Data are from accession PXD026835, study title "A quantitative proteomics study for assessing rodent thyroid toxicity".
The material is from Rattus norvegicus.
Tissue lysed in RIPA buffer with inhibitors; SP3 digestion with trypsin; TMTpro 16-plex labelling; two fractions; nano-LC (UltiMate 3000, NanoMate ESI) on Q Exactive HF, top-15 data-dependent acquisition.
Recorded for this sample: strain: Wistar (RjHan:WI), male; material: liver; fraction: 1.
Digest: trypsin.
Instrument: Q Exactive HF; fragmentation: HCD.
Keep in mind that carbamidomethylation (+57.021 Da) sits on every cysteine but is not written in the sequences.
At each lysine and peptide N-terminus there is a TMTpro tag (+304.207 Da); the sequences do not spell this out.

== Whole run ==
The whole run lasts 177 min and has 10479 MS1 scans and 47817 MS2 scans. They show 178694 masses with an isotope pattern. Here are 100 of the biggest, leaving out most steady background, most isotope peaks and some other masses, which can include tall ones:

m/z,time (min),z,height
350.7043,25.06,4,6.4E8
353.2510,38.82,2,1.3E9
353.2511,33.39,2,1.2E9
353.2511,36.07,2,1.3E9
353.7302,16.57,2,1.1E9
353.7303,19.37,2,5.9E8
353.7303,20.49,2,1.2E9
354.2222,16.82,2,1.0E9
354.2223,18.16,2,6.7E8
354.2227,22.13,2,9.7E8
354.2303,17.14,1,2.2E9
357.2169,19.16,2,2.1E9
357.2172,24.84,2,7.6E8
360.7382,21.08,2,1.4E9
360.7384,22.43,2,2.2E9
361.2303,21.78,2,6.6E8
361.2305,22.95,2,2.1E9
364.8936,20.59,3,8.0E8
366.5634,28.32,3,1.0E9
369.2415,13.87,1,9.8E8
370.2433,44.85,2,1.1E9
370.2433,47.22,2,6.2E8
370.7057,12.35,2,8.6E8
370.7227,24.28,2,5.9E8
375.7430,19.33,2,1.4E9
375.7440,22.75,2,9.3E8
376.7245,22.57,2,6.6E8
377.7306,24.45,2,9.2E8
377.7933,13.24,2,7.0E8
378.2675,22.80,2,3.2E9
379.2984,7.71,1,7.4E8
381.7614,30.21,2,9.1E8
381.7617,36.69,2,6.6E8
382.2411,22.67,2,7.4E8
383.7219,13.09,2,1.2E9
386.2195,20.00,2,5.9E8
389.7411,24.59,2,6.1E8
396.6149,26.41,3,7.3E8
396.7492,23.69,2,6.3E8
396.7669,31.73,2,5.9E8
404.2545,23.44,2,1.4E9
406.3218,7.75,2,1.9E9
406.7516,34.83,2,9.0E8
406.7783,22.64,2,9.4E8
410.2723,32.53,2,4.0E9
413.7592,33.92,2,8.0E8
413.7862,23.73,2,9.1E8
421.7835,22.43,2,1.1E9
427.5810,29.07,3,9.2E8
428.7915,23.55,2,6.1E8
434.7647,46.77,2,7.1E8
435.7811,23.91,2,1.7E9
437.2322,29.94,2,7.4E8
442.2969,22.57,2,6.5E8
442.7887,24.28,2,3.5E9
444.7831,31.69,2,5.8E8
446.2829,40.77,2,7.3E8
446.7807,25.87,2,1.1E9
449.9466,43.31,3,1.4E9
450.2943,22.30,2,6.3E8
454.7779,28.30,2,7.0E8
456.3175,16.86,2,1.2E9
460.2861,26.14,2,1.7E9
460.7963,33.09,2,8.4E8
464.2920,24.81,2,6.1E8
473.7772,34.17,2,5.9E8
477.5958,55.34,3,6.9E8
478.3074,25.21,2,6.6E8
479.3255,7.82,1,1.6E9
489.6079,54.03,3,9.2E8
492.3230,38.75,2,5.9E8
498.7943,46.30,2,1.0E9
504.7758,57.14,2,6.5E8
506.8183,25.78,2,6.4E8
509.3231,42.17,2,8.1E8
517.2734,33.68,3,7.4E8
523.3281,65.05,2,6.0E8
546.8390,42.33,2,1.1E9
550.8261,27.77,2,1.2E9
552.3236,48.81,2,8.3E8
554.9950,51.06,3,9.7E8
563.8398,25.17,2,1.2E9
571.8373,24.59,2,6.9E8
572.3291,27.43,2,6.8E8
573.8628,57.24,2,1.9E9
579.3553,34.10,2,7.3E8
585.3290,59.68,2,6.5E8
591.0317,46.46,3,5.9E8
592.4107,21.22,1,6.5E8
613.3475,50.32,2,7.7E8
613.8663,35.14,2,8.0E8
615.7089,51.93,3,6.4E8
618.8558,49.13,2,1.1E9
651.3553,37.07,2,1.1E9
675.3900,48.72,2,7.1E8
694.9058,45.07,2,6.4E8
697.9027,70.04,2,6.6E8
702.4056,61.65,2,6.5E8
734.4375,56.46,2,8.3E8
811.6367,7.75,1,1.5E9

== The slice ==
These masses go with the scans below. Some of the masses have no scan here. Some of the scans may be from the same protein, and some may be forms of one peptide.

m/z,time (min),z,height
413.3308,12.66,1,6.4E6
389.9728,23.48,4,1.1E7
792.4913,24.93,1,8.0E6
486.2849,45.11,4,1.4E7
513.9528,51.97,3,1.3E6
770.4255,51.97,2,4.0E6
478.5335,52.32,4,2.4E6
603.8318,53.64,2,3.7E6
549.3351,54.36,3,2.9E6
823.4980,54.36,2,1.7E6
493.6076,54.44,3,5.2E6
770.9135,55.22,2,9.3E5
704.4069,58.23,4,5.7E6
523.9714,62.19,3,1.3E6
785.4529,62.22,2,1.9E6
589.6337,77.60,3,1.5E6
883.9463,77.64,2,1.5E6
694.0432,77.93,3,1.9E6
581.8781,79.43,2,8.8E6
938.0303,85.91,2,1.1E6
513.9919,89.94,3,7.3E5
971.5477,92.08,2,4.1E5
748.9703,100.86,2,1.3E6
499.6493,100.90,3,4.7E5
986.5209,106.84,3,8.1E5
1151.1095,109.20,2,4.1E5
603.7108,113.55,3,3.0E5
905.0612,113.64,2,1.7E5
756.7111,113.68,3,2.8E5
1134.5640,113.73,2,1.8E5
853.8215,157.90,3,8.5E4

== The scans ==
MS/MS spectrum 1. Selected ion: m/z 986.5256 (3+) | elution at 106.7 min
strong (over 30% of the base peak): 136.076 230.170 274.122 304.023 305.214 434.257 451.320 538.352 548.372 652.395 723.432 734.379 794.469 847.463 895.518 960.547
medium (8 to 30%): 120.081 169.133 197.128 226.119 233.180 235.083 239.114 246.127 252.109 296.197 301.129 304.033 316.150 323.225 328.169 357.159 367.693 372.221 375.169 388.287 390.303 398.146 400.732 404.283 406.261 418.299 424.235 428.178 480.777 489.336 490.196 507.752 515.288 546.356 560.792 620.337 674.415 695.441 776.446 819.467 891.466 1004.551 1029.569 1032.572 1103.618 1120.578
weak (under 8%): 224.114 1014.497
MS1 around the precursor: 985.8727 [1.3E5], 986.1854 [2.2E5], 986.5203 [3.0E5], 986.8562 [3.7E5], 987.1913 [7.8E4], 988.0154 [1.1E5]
Labelled peaks: 734.379 -> b3 | 847.463 -> b4 | 451.320 -> y1 | 960.547 -> b5 | 305.214 -> cleaved tag | 434.257 -> b1 | 794.469 -> y5 | 723.432 -> y4 | 652.395 -> y3 | 136.076 -> immonium Y | 274.122 -> internal-LC | 895.518 -> y6 | 538.352 -> y2 | 1120.578 -> b6 | 246.127 -> internal-LC-28 | 819.467 -> a4 | 239.114 -> internal-HT | 620.337 -> b2 | 252.109 -> internal-NH | 490.196 -> internal-CITD | 406.261 -> a1 | 357.159 -> internal-CIT-18 | 301.129 -> internal-WN | 316.150 -> internal-TDV | 1032.572 -> y7 | 375.169 -> internal-CIT | 224.114 -> internal-NH-28
Leading candidate: EWNILCITDVVYNHTAANSK picked at isotope +1 (98%)

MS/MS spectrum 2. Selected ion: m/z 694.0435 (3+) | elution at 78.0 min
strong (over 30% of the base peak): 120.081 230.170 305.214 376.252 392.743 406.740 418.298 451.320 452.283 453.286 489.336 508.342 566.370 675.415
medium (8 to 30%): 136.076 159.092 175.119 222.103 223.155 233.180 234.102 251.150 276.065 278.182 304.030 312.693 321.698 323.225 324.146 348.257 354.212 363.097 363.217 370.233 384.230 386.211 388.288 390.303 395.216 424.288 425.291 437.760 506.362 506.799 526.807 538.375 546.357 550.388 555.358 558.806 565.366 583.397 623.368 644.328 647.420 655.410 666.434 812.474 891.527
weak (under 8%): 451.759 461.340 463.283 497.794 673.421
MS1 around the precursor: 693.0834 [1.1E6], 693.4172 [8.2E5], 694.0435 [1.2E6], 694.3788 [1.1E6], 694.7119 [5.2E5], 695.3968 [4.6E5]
Labelled peaks: 489.336 -> b2 | 675.415 -> b3 | 451.320 -> y1 | 305.214 -> cleaved tag | 508.342 -> y2 | 376.252 -> b1 | 406.740 -> b4^2 | 647.420 -> a3 | 159.092 -> immonium W | 623.368 -> y3 | 644.328 -> b8^2 | 812.474 -> b4 | 363.097 -> internal-SCD | 506.799 -> b6^2 | 348.257 -> a1 | 461.340 -> a2 | 463.283 -> b5^2 | 497.794 -> b6-18^2
Leading candidate: ALWHLSCDVADGK (99%)

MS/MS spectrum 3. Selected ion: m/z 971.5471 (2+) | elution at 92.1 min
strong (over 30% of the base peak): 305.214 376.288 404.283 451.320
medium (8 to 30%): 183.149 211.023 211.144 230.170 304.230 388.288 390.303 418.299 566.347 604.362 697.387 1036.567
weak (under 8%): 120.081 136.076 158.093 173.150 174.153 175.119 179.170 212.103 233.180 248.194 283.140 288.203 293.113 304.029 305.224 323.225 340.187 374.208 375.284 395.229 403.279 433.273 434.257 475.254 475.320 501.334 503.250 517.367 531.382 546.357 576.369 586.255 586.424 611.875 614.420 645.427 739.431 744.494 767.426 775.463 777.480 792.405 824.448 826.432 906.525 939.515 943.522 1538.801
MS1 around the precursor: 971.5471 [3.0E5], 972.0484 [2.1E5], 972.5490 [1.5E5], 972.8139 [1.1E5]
Labelled peaks: 404.283 -> b1 | 376.288 -> a1 | 305.214 -> cleaved tag | 451.320 -> y1 | 183.149 -> internal-PI-28 | 211.144 -> internal-PI | 1036.567 -> y6 | 566.347 -> y2 | 697.387 -> y3 | 136.076 -> immonium Y | 614.420 -> b3 | 826.432 -> y4 | 374.208 -> internal-PIY | 503.250 -> internal-PIYE | 340.187 -> internal-EPL | 586.424 -> a3 | 777.480 -> b4 | 293.113 -> internal-YE | 1538.801 -> y10 | 586.255 -> internal-PLEMD | 939.515 -> y5 | 501.334 -> b2 | 906.525 -> b5
Leading candidate: VPIYEPLEMDK (99%)

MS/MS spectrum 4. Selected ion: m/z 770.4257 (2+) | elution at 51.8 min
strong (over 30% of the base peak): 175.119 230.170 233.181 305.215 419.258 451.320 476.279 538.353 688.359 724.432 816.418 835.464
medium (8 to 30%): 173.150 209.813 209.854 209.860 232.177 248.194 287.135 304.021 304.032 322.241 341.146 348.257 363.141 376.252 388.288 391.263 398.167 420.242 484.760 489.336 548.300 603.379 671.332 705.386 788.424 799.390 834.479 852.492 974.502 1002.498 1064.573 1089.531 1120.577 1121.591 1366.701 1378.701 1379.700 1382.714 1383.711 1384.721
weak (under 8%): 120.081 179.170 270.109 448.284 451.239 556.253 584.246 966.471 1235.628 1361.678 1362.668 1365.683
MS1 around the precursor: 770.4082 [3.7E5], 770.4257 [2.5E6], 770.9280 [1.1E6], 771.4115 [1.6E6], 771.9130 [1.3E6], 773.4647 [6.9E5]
Labelled peaks: 419.258 -> b1 | 688.359 -> b4 | 538.353 -> y2 | 451.320 -> y1 | 305.215 -> cleaved tag | 816.418 -> b5 | 476.279 -> b2 | 724.432 -> y3 | 835.464 -> y4-17 | 852.492 -> y4 | 1121.591 -> y7 | 391.263 -> a1 | 974.502 -> a6 | 671.332 -> b4-17 | 1002.498 -> b6 | 398.167 -> internal-GPDQ | 341.146 -> internal-PDQ | 1064.573 -> y6 | 788.424 -> a5 | 834.479 -> y4-18 | 1089.531 -> b7 | 799.390 -> b5-17 | 448.284 -> a2 | 270.109 -> internal-GPD
Leading candidate: NGPDQWSK (99%)

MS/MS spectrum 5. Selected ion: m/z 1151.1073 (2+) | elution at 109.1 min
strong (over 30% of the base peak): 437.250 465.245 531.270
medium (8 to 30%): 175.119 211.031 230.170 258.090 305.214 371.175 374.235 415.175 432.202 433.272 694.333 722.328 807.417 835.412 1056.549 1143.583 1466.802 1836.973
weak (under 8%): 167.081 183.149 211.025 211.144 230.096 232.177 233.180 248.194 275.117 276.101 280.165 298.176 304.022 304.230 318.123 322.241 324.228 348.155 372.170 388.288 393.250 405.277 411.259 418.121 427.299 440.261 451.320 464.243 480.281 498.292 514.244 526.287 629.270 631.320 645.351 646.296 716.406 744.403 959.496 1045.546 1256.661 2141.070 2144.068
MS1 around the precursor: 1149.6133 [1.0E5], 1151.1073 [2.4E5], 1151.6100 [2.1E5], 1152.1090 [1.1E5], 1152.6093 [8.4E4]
Labelled peaks: 531.270 -> y4 | 465.245 -> b1 | 437.250 -> a1 | 432.202 -> y3 | 722.328 -> b3 | 258.090 -> internal-PC | 415.175 -> y3-17 | 305.214 -> cleaved tag | 1466.802 -> y13 | 835.412 -> b4 | 807.417 -> a4 | 694.333 -> a3 | 175.119 -> y1 | 1056.549 -> y9 | 1836.973 -> y16 | 371.175 -> internal-PCL | 1143.583 -> y10 | 211.144 -> internal-LP | 280.165 -> internal-LSP-18 | 526.287 -> internal-PSLLD | 514.244 -> y4-17 | 230.096 -> internal-PC-28 | 318.123 -> y2-17 | 1045.546 -> b6 | 411.259 -> internal-PLLS | 646.296 -> y5 | 183.149 -> internal-LP-28 | 298.176 -> internal-LSP | 324.228 -> internal-LPL | 629.270 -> y5-17 | 1256.661 -> y11 | 959.496 -> y8
Leading candidate: CPCLPLLSPSLLDVPCR (99%)

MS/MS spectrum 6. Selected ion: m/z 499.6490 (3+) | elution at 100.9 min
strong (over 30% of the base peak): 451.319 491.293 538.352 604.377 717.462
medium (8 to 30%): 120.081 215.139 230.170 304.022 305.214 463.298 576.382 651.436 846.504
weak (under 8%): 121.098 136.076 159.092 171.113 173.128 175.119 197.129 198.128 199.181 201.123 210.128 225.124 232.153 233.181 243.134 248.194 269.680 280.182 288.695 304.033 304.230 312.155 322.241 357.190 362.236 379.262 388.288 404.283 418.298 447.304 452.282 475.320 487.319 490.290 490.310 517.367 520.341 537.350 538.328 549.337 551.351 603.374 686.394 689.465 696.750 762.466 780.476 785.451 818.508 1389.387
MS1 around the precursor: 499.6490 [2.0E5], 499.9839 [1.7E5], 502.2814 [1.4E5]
Labelled peaks: 491.293 -> b1 | 604.377 -> b2 | 538.352 -> y2 | 451.319 -> y1 | 717.462 -> b3 | 463.298 -> a1 | 305.214 -> cleaved tag | 846.504 -> b4 | 576.382 -> a2 | 651.436 -> y3 | 215.139 -> internal-LE-28 | 243.134 -> internal-LE | 818.508 -> a4 | 762.466 -> y4-18 | 689.465 -> a3 | 159.092 -> immonium W | 269.680 -> y2^2 | 173.128 -> internal-LS-28 | 780.476 -> y4 | 201.123 -> internal-LS | 225.124 -> internal-LE-18 | 520.341 -> y2-18
Leading candidate: WLLELSK (99%)

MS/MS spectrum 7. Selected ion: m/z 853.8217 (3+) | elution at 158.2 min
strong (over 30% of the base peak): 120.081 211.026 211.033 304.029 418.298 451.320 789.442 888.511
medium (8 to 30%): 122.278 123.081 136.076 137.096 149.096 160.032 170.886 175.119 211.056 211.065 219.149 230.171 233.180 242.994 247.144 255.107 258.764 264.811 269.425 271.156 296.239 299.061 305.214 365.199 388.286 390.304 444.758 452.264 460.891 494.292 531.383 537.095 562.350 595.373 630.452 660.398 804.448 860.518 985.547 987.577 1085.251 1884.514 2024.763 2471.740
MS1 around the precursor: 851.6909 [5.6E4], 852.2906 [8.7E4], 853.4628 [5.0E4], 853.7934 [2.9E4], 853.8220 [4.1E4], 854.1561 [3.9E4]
Labelled peaks: nothing assigned
Leading candidate: no reliable match

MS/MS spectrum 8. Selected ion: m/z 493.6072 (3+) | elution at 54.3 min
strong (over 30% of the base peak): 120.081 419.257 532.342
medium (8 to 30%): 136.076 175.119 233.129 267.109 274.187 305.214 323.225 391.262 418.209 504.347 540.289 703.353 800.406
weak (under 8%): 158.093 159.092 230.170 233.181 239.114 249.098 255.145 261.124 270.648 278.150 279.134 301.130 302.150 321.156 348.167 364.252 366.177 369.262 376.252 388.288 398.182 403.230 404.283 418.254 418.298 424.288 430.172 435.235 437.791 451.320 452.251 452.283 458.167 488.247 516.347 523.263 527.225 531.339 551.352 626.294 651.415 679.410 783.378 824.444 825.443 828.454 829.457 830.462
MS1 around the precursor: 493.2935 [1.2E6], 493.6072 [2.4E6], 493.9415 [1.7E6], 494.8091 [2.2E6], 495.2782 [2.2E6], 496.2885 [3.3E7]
Labelled peaks: 120.081 -> immonium F | 419.257 -> b1 | 532.342 -> b2 | 175.119 -> y1 | 504.347 -> a2 | 800.406 -> y6 | 274.187 -> y2 | 540.289 -> y4 | 305.214 -> cleaved tag | 267.109 -> internal-HE | 703.353 -> y5 | 391.262 -> a1 | 233.129 -> internal-PY-28 | 136.076 -> immonium Y | 301.130 -> internal-YH | 158.093 -> y1-17 | 679.410 -> b3 | 398.182 -> internal-PYH | 430.172 -> internal-YHE | 527.225 -> internal-PYHE | 270.648 -> y4^2 | 403.230 -> y3 | 348.167 -> internal-HEV-18 | 523.263 -> y4-17 | 261.124 -> internal-PY | 239.114 -> internal-HE-28 | 249.098 -> internal-HE-18 | 651.415 -> a3 | 783.378 -> y6-17 | 366.177 -> internal-HEV | 626.294 -> internal-PYHEV
Leading candidate: NIFPYHEVR (99%)

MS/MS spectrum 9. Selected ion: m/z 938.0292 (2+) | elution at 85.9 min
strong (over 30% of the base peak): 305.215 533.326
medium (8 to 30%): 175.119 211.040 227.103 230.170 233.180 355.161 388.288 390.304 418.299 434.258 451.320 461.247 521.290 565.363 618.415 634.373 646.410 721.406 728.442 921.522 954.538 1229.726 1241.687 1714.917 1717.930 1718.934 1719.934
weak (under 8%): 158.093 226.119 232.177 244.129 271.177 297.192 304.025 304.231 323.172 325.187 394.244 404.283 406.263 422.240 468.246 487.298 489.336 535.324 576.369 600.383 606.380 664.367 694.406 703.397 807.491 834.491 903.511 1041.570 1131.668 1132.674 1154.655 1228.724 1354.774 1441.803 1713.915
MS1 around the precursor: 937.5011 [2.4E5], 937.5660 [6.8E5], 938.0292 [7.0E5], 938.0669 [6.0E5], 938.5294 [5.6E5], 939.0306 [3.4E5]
Labelled peaks: 305.215 -> cleaved tag | 175.119 -> y1 | 434.258 -> b1 | 521.290 -> b2 | 355.161 -> internal-PEQ | 954.538 -> y8 | 728.442 -> y6 | 921.522 -> b6 | 1241.687 -> y11 | 721.406 -> b4 | 634.373 -> b3 | 1041.570 -> y9 | 1441.803 -> y13 | 406.263 -> a1 | 903.511 -> b6-18 | 606.380 -> a3 | 468.246 -> internal-PEQL | 834.491 -> b5 | 158.093 -> y1-17 | 487.298 -> y4 | 703.397 -> b4-18 | 1154.655 -> y10 | 1354.774 -> y12 | 271.177 -> y2-17 | 600.383 -> y5
Leading candidate: ESISLSPEQLAQLR (99%)
Likely interfering peptide: IDIPPGAVLENK (2+), giving 451.320 -> y1 | 533.326 -> b2 | 565.363 -> y2 | 646.410 -> b3 | 694.406 -> y3 | 807.491 -> y4 | 1131.668 -> y8 | 1228.724 -> y9

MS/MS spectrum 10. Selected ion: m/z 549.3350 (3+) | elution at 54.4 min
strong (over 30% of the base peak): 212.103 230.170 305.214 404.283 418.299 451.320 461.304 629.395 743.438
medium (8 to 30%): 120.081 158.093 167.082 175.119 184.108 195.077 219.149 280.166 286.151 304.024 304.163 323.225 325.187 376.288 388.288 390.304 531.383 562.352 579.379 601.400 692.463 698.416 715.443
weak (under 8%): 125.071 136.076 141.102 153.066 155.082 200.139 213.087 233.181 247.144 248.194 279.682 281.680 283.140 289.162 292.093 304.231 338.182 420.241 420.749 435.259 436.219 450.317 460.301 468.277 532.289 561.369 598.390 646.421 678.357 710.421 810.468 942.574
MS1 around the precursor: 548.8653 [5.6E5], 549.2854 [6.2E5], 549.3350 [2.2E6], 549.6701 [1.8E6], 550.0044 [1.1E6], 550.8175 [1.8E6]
Labelled peaks: 451.320 -> y1 | 461.304 -> b2 | 404.283 -> b1 | 305.214 -> cleaved tag | 212.103 -> internal-NP | 743.438 -> b5 | 629.395 -> b4 | 579.379 -> y2 | 562.352 -> y2-17 | 376.288 -> a1 | 325.187 -> internal-PNL | 601.400 -> a4 | 692.463 -> y3 | 184.108 -> internal-NP-28 | 715.443 -> a5 | 561.369 -> y2-18 | 283.140 -> internal-PAN | 281.680 -> y2-17^2 | 155.082 -> internal-GP
Leading candidate: VGPANPNLQK (99%)

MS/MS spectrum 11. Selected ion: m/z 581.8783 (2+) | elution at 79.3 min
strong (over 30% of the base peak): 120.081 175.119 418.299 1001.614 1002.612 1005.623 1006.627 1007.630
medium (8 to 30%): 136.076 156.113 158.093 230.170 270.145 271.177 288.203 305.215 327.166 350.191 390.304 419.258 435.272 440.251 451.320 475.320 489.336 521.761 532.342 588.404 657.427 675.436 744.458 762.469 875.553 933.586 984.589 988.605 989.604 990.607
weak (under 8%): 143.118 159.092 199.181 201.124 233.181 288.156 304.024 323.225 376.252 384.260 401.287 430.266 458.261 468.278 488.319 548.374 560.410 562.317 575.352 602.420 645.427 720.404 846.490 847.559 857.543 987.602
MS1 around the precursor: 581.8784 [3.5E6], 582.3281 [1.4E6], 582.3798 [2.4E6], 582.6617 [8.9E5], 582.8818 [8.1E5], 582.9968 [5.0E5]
Labelled peaks: 175.119 -> y1 | 418.299 -> b1 | 475.320 -> b2 | 305.215 -> cleaved tag | 744.458 -> b5-18 | 762.469 -> b5 | 588.404 -> b3 | 271.177 -> y2-17 | 390.304 -> a1 | 158.093 -> y1-17 | 675.436 -> b4 | 270.145 -> internal-ISS-18 | 875.553 -> b6 | 288.203 -> y2 | 657.427 -> b4-18 | 288.156 -> internal-ISS | 575.352 -> y5 | 401.287 -> y3 | 488.319 -> y4 | 857.543 -> b6-18 | 384.260 -> y3-17 | 847.559 -> a6 | 560.410 -> a3
Leading candidate: LGISSLIR (99%)

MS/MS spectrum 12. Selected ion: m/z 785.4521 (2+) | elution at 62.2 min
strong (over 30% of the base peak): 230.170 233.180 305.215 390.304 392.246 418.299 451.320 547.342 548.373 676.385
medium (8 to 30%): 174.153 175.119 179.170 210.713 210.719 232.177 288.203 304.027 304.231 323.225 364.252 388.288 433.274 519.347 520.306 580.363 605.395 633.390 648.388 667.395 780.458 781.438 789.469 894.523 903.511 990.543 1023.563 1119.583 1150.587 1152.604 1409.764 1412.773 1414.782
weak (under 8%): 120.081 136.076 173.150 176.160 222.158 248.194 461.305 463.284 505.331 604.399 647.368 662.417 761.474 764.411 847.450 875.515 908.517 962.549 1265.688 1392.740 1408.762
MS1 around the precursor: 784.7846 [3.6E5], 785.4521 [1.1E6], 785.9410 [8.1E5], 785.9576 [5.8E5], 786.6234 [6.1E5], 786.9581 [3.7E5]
Labelled peaks: 451.320 -> y1 | 305.215 -> cleaved tag | 676.385 -> b3 | 418.299 -> b1 | 390.304 -> a1 | 547.342 -> b2 | 789.469 -> b4 | 667.395 -> y3 | 903.511 -> b5 | 781.438 -> y4 | 580.363 -> y2 | 648.388 -> a3 | 894.523 -> y5 | 990.543 -> b6 | 1023.563 -> y6 | 1119.583 -> b7 | 519.347 -> a2 | 1152.604 -> y7 | 764.411 -> y4-17 | 962.549 -> a6 | 761.474 -> a4 | 875.515 -> a5
Leading candidate: LEELNSEK (99%)

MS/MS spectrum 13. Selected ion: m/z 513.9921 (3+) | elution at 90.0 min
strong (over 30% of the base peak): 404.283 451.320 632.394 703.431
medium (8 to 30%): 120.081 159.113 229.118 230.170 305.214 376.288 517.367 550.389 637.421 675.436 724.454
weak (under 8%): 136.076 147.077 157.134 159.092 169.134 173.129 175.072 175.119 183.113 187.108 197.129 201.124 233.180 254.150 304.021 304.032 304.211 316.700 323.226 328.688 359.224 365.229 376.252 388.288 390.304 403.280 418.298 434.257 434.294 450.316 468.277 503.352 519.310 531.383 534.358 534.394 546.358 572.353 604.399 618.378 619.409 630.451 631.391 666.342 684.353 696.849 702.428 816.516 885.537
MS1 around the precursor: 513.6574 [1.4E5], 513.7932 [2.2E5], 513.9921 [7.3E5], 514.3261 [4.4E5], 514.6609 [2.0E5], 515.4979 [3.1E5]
Labelled peaks: 632.394 -> b3 | 451.320 -> y1 | 703.431 -> b4 | 404.283 -> b1 | 305.214 -> cleaved tag | 517.367 -> b2 | 550.389 -> y2 | 376.288 -> a1 | 159.113 -> internal-SV-28 | 637.421 -> y3 | 724.454 -> y4 | 675.436 -> a4 | 229.118 -> internal-LD | 816.516 -> b5 | 201.124 -> internal-LS | 183.113 -> internal-LS-18 | 885.537 -> b6-18 | 187.108 -> internal-SV | 175.072 -> internal-SS | 147.077 -> internal-SS-28 | 604.399 -> a3 | 434.294 -> y1-17 | 173.129 -> internal-LS-28 | 619.409 -> y3-18
Leading candidate: VLDALSSVK (99%)

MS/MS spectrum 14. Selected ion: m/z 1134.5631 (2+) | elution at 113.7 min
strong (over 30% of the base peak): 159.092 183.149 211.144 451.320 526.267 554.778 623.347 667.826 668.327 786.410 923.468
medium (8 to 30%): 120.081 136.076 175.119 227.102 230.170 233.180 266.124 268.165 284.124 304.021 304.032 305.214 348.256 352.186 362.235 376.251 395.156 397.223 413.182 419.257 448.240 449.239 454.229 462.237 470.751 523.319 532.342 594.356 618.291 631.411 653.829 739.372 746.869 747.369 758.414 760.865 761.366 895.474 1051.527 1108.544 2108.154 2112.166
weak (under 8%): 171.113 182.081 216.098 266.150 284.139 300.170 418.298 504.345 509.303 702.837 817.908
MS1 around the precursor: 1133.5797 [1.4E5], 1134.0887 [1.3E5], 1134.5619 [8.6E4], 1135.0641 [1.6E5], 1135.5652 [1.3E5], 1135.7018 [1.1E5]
Labelled peaks: 786.410 -> b4 | 526.267 -> internal-PEWL | 668.327 -> b9^2 13C | 623.347 -> b3 | 923.468 -> b5 | 159.092 -> immonium W | 667.826 -> b9^2 | 305.214 -> cleaved tag | 758.414 -> a4 | 449.239 -> y4 | 895.474 -> a5 | 136.076 -> immonium Y | 413.182 -> internal-PEW | 761.366 -> b10^2 13C | 284.124 -> internal-GPE | 1051.527 -> b6 | 1108.544 -> b7 | 268.165 -> internal-PIG | 120.081 -> immonium F | 397.223 -> internal-LWP | 760.865 -> b10^2 | 362.235 -> b1 | 352.186 -> y3 | 182.081 -> y1 | 509.303 -> b2
Leading candidate: GFNYHQGPEWLWPIGY (99%)

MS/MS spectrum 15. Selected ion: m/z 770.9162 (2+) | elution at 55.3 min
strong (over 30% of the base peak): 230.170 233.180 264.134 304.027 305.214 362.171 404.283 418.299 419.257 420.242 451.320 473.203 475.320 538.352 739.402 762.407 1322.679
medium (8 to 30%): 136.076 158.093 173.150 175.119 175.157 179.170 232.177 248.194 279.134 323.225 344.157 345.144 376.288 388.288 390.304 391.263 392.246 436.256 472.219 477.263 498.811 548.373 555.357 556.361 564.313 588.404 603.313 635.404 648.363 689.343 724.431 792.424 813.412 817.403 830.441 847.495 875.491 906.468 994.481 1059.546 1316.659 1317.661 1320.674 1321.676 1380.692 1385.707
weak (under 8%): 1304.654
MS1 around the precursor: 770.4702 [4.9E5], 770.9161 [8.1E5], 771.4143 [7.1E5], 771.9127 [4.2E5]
Against scan 4, this peptide measures about 0.98 Da heavier. The peaks in common include that scan's y1, y2 and y3. Shifted by that mass: that scan's b1 to 420.242, b2 to 477.263, b4 to 689.343, b5 to 817.403.
Labelled peaks: 305.214 -> cleaved tag | 451.320 -> y1 | 420.242 -> b1 | 762.407 -> precursor-17^2 | 538.352 -> y2 | 689.343 -> b4 | 817.403 -> b5 | 477.263 -> b2 | 724.431 -> y3 | 392.246 -> a1
Leading candidate: N[+0.9840]GPDQWSK (95%)

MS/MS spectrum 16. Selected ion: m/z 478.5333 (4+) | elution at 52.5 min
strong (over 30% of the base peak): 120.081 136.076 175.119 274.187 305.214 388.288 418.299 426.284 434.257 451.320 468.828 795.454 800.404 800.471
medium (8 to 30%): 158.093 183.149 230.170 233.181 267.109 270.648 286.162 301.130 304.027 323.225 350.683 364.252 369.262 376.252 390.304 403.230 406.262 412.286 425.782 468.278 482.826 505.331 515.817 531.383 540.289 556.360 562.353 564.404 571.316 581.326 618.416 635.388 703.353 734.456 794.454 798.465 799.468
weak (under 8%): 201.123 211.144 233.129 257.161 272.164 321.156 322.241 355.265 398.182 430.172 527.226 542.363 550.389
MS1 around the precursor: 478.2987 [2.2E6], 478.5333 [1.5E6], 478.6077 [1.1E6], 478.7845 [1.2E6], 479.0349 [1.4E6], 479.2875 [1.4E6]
Compared with scan 8, the neutral mass is about 432.30 Da heavier. The peaks in common include that scan's y1, y2, y3, y4, y4^2, y5 and y6.
Labelled peaks: 426.284 -> b2^2 | 120.081 -> immonium F | 175.119 -> y1 | 305.214 -> cleaved tag | 136.076 -> immonium Y | 800.404 -> y6 | 274.187 -> y2 | 482.826 -> b3^2 | 369.262 -> b1^2 | 540.289 -> y4 | 158.093 -> y1-17 | 267.109 -> internal-HE | 703.353 -> y5 | 403.230 -> y3 | 270.648 -> y4^2 | 556.360 -> b4^2 | 301.130 -> internal-YH | 398.182 -> internal-PYH | 527.226 -> internal-PYHE | 430.172 -> internal-YHE | 257.161 -> y2-17
Leading candidate: KNIFPYHEVR (99%)

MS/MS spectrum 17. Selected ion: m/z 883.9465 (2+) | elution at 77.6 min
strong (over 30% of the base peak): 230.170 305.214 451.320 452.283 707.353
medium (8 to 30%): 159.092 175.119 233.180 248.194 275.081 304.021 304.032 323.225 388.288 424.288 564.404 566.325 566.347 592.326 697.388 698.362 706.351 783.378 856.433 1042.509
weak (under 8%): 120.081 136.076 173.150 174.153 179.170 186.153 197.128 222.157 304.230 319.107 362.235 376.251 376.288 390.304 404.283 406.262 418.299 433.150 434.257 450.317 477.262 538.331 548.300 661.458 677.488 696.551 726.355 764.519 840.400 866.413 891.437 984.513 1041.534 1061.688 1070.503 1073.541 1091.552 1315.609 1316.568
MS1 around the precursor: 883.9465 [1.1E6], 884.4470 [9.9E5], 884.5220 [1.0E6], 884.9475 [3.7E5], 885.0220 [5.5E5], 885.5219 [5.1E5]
Labelled peaks: 451.320 -> y1 | 305.214 -> cleaved tag | 452.283 -> b1 | 424.288 -> a1 | 566.347 -> y2 | 566.325 -> b2 | 697.388 -> y3 | 783.378 -> b4 | 159.092 -> immonium W | 698.362 -> a3 | 1042.509 -> a6 | 120.081 -> immonium F | 866.413 -> b5-18 | 726.355 -> b3 | 1070.503 -> b6 | 433.150 -> internal-WMD | 538.331 -> a2 | 1316.568 -> b8 | 984.513 -> y5 | 1315.609 -> y8 | 319.107 -> internal-CGT | 1041.534 -> y6
Leading candidate: FNCGTWMDK (99%)

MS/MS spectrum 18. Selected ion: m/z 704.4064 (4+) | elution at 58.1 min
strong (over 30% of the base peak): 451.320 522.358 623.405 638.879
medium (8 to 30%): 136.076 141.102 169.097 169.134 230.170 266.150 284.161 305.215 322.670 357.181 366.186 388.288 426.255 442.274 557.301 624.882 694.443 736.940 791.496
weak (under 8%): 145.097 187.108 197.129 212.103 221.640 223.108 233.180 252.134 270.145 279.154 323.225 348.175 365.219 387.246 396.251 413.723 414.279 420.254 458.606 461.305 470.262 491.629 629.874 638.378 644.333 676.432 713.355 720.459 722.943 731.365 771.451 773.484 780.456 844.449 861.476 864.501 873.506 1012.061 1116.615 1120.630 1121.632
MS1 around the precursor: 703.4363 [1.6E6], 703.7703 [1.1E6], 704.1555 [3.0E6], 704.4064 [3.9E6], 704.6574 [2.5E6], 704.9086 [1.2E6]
Labelled peaks: 638.879 -> b6^2 | 623.405 -> y3 | 451.320 -> y1 | 522.358 -> y2 | 426.255 -> b6^3 | 305.215 -> cleaved tag | 791.496 -> y5 | 136.076 -> immonium Y | 557.301 -> b2 | 141.102 -> internal-PA-28 | 694.443 -> y4 | 169.097 -> internal-PA | 169.134 -> internal-PV-28 | 266.150 -> internal-PVS-18 | 357.181 -> b4-18^2 | 442.274 -> b1 | 284.161 -> internal-PVS | 366.186 -> b4^2 | 736.940 -> b8^2 | 322.670 -> b3^2 | 279.154 -> b2^2 | 864.501 -> b11-18^2 | 844.449 -> b5 | 387.246 -> y5-18^2 | 197.129 -> internal-PV | 771.451 -> b9-18^2 | 731.365 -> b4 | 252.134 -> internal-PAT-18 | 773.484 -> y5-18 | 780.456 -> b9^2 | 270.145 -> internal-PAT | 396.251 -> y5^2 | 720.459 -> internal-SSLK | 187.108 -> internal-VS | 873.506 -> b11^2 | 629.874 -> b6-18^2 | 413.723 -> b5-18^2 | 414.279 -> a1 | 676.432 -> y4-18 | 1012.061 -> b13^2 | 491.629 -> b8^3 | 713.355 -> b4-18 | 212.103 -> internal-NP | 644.333 -> b3 | 221.640 -> b1^2 | 458.606 -> b7^3 | 470.262 -> internal-PVSVS
Leading candidate: HDSSLKPVSVSYNPATAK picked at isotope +1 (99%)

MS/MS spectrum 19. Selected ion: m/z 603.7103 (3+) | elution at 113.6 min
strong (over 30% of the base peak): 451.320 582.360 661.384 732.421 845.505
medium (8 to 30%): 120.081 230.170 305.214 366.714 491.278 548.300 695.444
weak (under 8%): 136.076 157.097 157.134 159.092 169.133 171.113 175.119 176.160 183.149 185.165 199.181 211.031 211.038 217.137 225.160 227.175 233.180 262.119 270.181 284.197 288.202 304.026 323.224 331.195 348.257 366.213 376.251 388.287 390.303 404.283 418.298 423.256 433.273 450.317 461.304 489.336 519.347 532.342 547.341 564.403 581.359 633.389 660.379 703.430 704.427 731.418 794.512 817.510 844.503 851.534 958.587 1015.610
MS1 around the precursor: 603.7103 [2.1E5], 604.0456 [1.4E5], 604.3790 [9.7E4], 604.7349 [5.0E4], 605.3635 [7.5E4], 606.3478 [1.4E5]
Labelled peaks: 732.421 -> b5 | 451.320 -> y1 | 661.384 -> b4 | 845.505 -> b6 | 582.360 -> y2 | 548.300 -> b3 | 695.444 -> y3 | 305.214 -> cleaved tag | 491.278 -> b2 | 633.389 -> a4 | 851.534 -> y5 | 1015.610 -> b8 | 376.251 -> b1 | 270.181 -> internal-IGV | 704.427 -> a5 | 199.181 -> internal-II-28 | 171.113 -> internal-GL | 817.510 -> a6 | 227.175 -> internal-II | 284.197 -> internal-IIG | 794.512 -> y4 | 348.257 -> a1 | 157.097 -> internal-GV | 958.587 -> b7
Leading candidate: ADGLAIIGVLMK (99%)

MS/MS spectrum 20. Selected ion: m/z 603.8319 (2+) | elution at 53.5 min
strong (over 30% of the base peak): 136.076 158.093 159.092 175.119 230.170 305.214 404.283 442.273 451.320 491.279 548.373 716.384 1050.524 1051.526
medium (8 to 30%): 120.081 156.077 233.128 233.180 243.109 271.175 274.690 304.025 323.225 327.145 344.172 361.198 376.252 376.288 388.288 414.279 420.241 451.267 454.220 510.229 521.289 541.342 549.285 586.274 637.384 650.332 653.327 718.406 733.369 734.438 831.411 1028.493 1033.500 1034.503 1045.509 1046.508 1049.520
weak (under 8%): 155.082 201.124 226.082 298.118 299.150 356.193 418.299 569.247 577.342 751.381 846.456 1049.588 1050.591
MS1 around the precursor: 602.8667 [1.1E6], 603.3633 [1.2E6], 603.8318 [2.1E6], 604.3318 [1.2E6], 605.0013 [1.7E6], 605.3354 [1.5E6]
Labelled peaks: 175.119 -> y1 | 716.384 -> y5 | 491.279 -> b2 | 305.214 -> cleaved tag | 159.092 -> immonium W | 158.093 -> y1-17 | 344.172 -> y2-17 | 586.274 -> y4-17 | 718.406 -> b4 | 361.198 -> y2 | 376.252 -> b1 | 831.411 -> y6 | 356.193 -> internal-INQ
Leading candidate: ADINQWR (98%)

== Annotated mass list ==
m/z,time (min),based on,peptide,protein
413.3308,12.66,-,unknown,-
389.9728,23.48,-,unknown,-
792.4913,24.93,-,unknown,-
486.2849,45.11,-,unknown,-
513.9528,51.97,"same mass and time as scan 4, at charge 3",NGPDQWSK,Ca1
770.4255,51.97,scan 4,NGPDQWSK,Ca1
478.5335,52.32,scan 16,KNIFPYHEVR,Agl
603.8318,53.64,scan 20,ADINQWR,Nt5e
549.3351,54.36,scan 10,VGPANPNLQK,Ca1
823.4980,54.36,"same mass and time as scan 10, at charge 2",VGPANPNLQK,Ca1
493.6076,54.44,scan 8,NIFPYHEVR,Agl
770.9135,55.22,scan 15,N[+0.9840]GPDQWSK,Ca1
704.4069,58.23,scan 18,HDSSLKPVSVSYNPATAK picked at isotope +1,Ca1
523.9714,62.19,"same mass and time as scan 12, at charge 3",LEELNSEK,Agl
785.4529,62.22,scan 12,LEELNSEK,Agl
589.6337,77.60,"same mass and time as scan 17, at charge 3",FNCGTWMDK,Agl
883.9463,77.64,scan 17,FNCGTWMDK,Agl
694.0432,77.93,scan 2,ALWHLSCDVADGK,Agl
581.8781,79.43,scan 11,LGISSLIR,Agl
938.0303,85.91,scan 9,ESISLSPEQLAQLR,Ca1
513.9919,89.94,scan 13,VLDALSSVK,Ca1
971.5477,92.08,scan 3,VPIYEPLEMDK,Nt5e
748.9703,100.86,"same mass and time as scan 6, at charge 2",WLLELSK,Agl
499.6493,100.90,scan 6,WLLELSK,Agl
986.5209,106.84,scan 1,EWNILCITDVVYNHTAANSK picked at isotope +1,Agl
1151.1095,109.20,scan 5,CPCLPLLSPSLLDVPCR,Agl
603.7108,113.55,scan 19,ADGLAIIGVLMK,Ca1
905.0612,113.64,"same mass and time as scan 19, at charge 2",ADGLAIIGVLMK,Ca1
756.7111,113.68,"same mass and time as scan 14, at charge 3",GFNYHQGPEWLWPIGY,Agl
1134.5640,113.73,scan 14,GFNYHQGPEWLWPIGY,Agl
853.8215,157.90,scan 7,unknown,-

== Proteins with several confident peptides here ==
- Scans 1, 2, 5, 6, 8, 11, 12, 14, 16 and 17: 10 peptides of Glycogen debranching enzyme (Agl, A6HVA9). These scans cover residues 207-226, 253-265, 378-385, 571-578, 1053-1069, 1254-1262, 1296-1312 and 1442-1457 of its 1532 residues.
- Scans 3 and 20: 2 peptides of 5'-nucleotidase (Nt5e, P21588). These scans cover residues 324-330 and 483-493 of its 576 residues.
- Scans 4, 9, 10, 13, 15, 18 and 19: 6 peptides of Carbonic anhydrase 1 (Ca1, B0BNN3). These scans cover residues 12-19, 41-58, 139-169 and 215-228 of its 261 residues.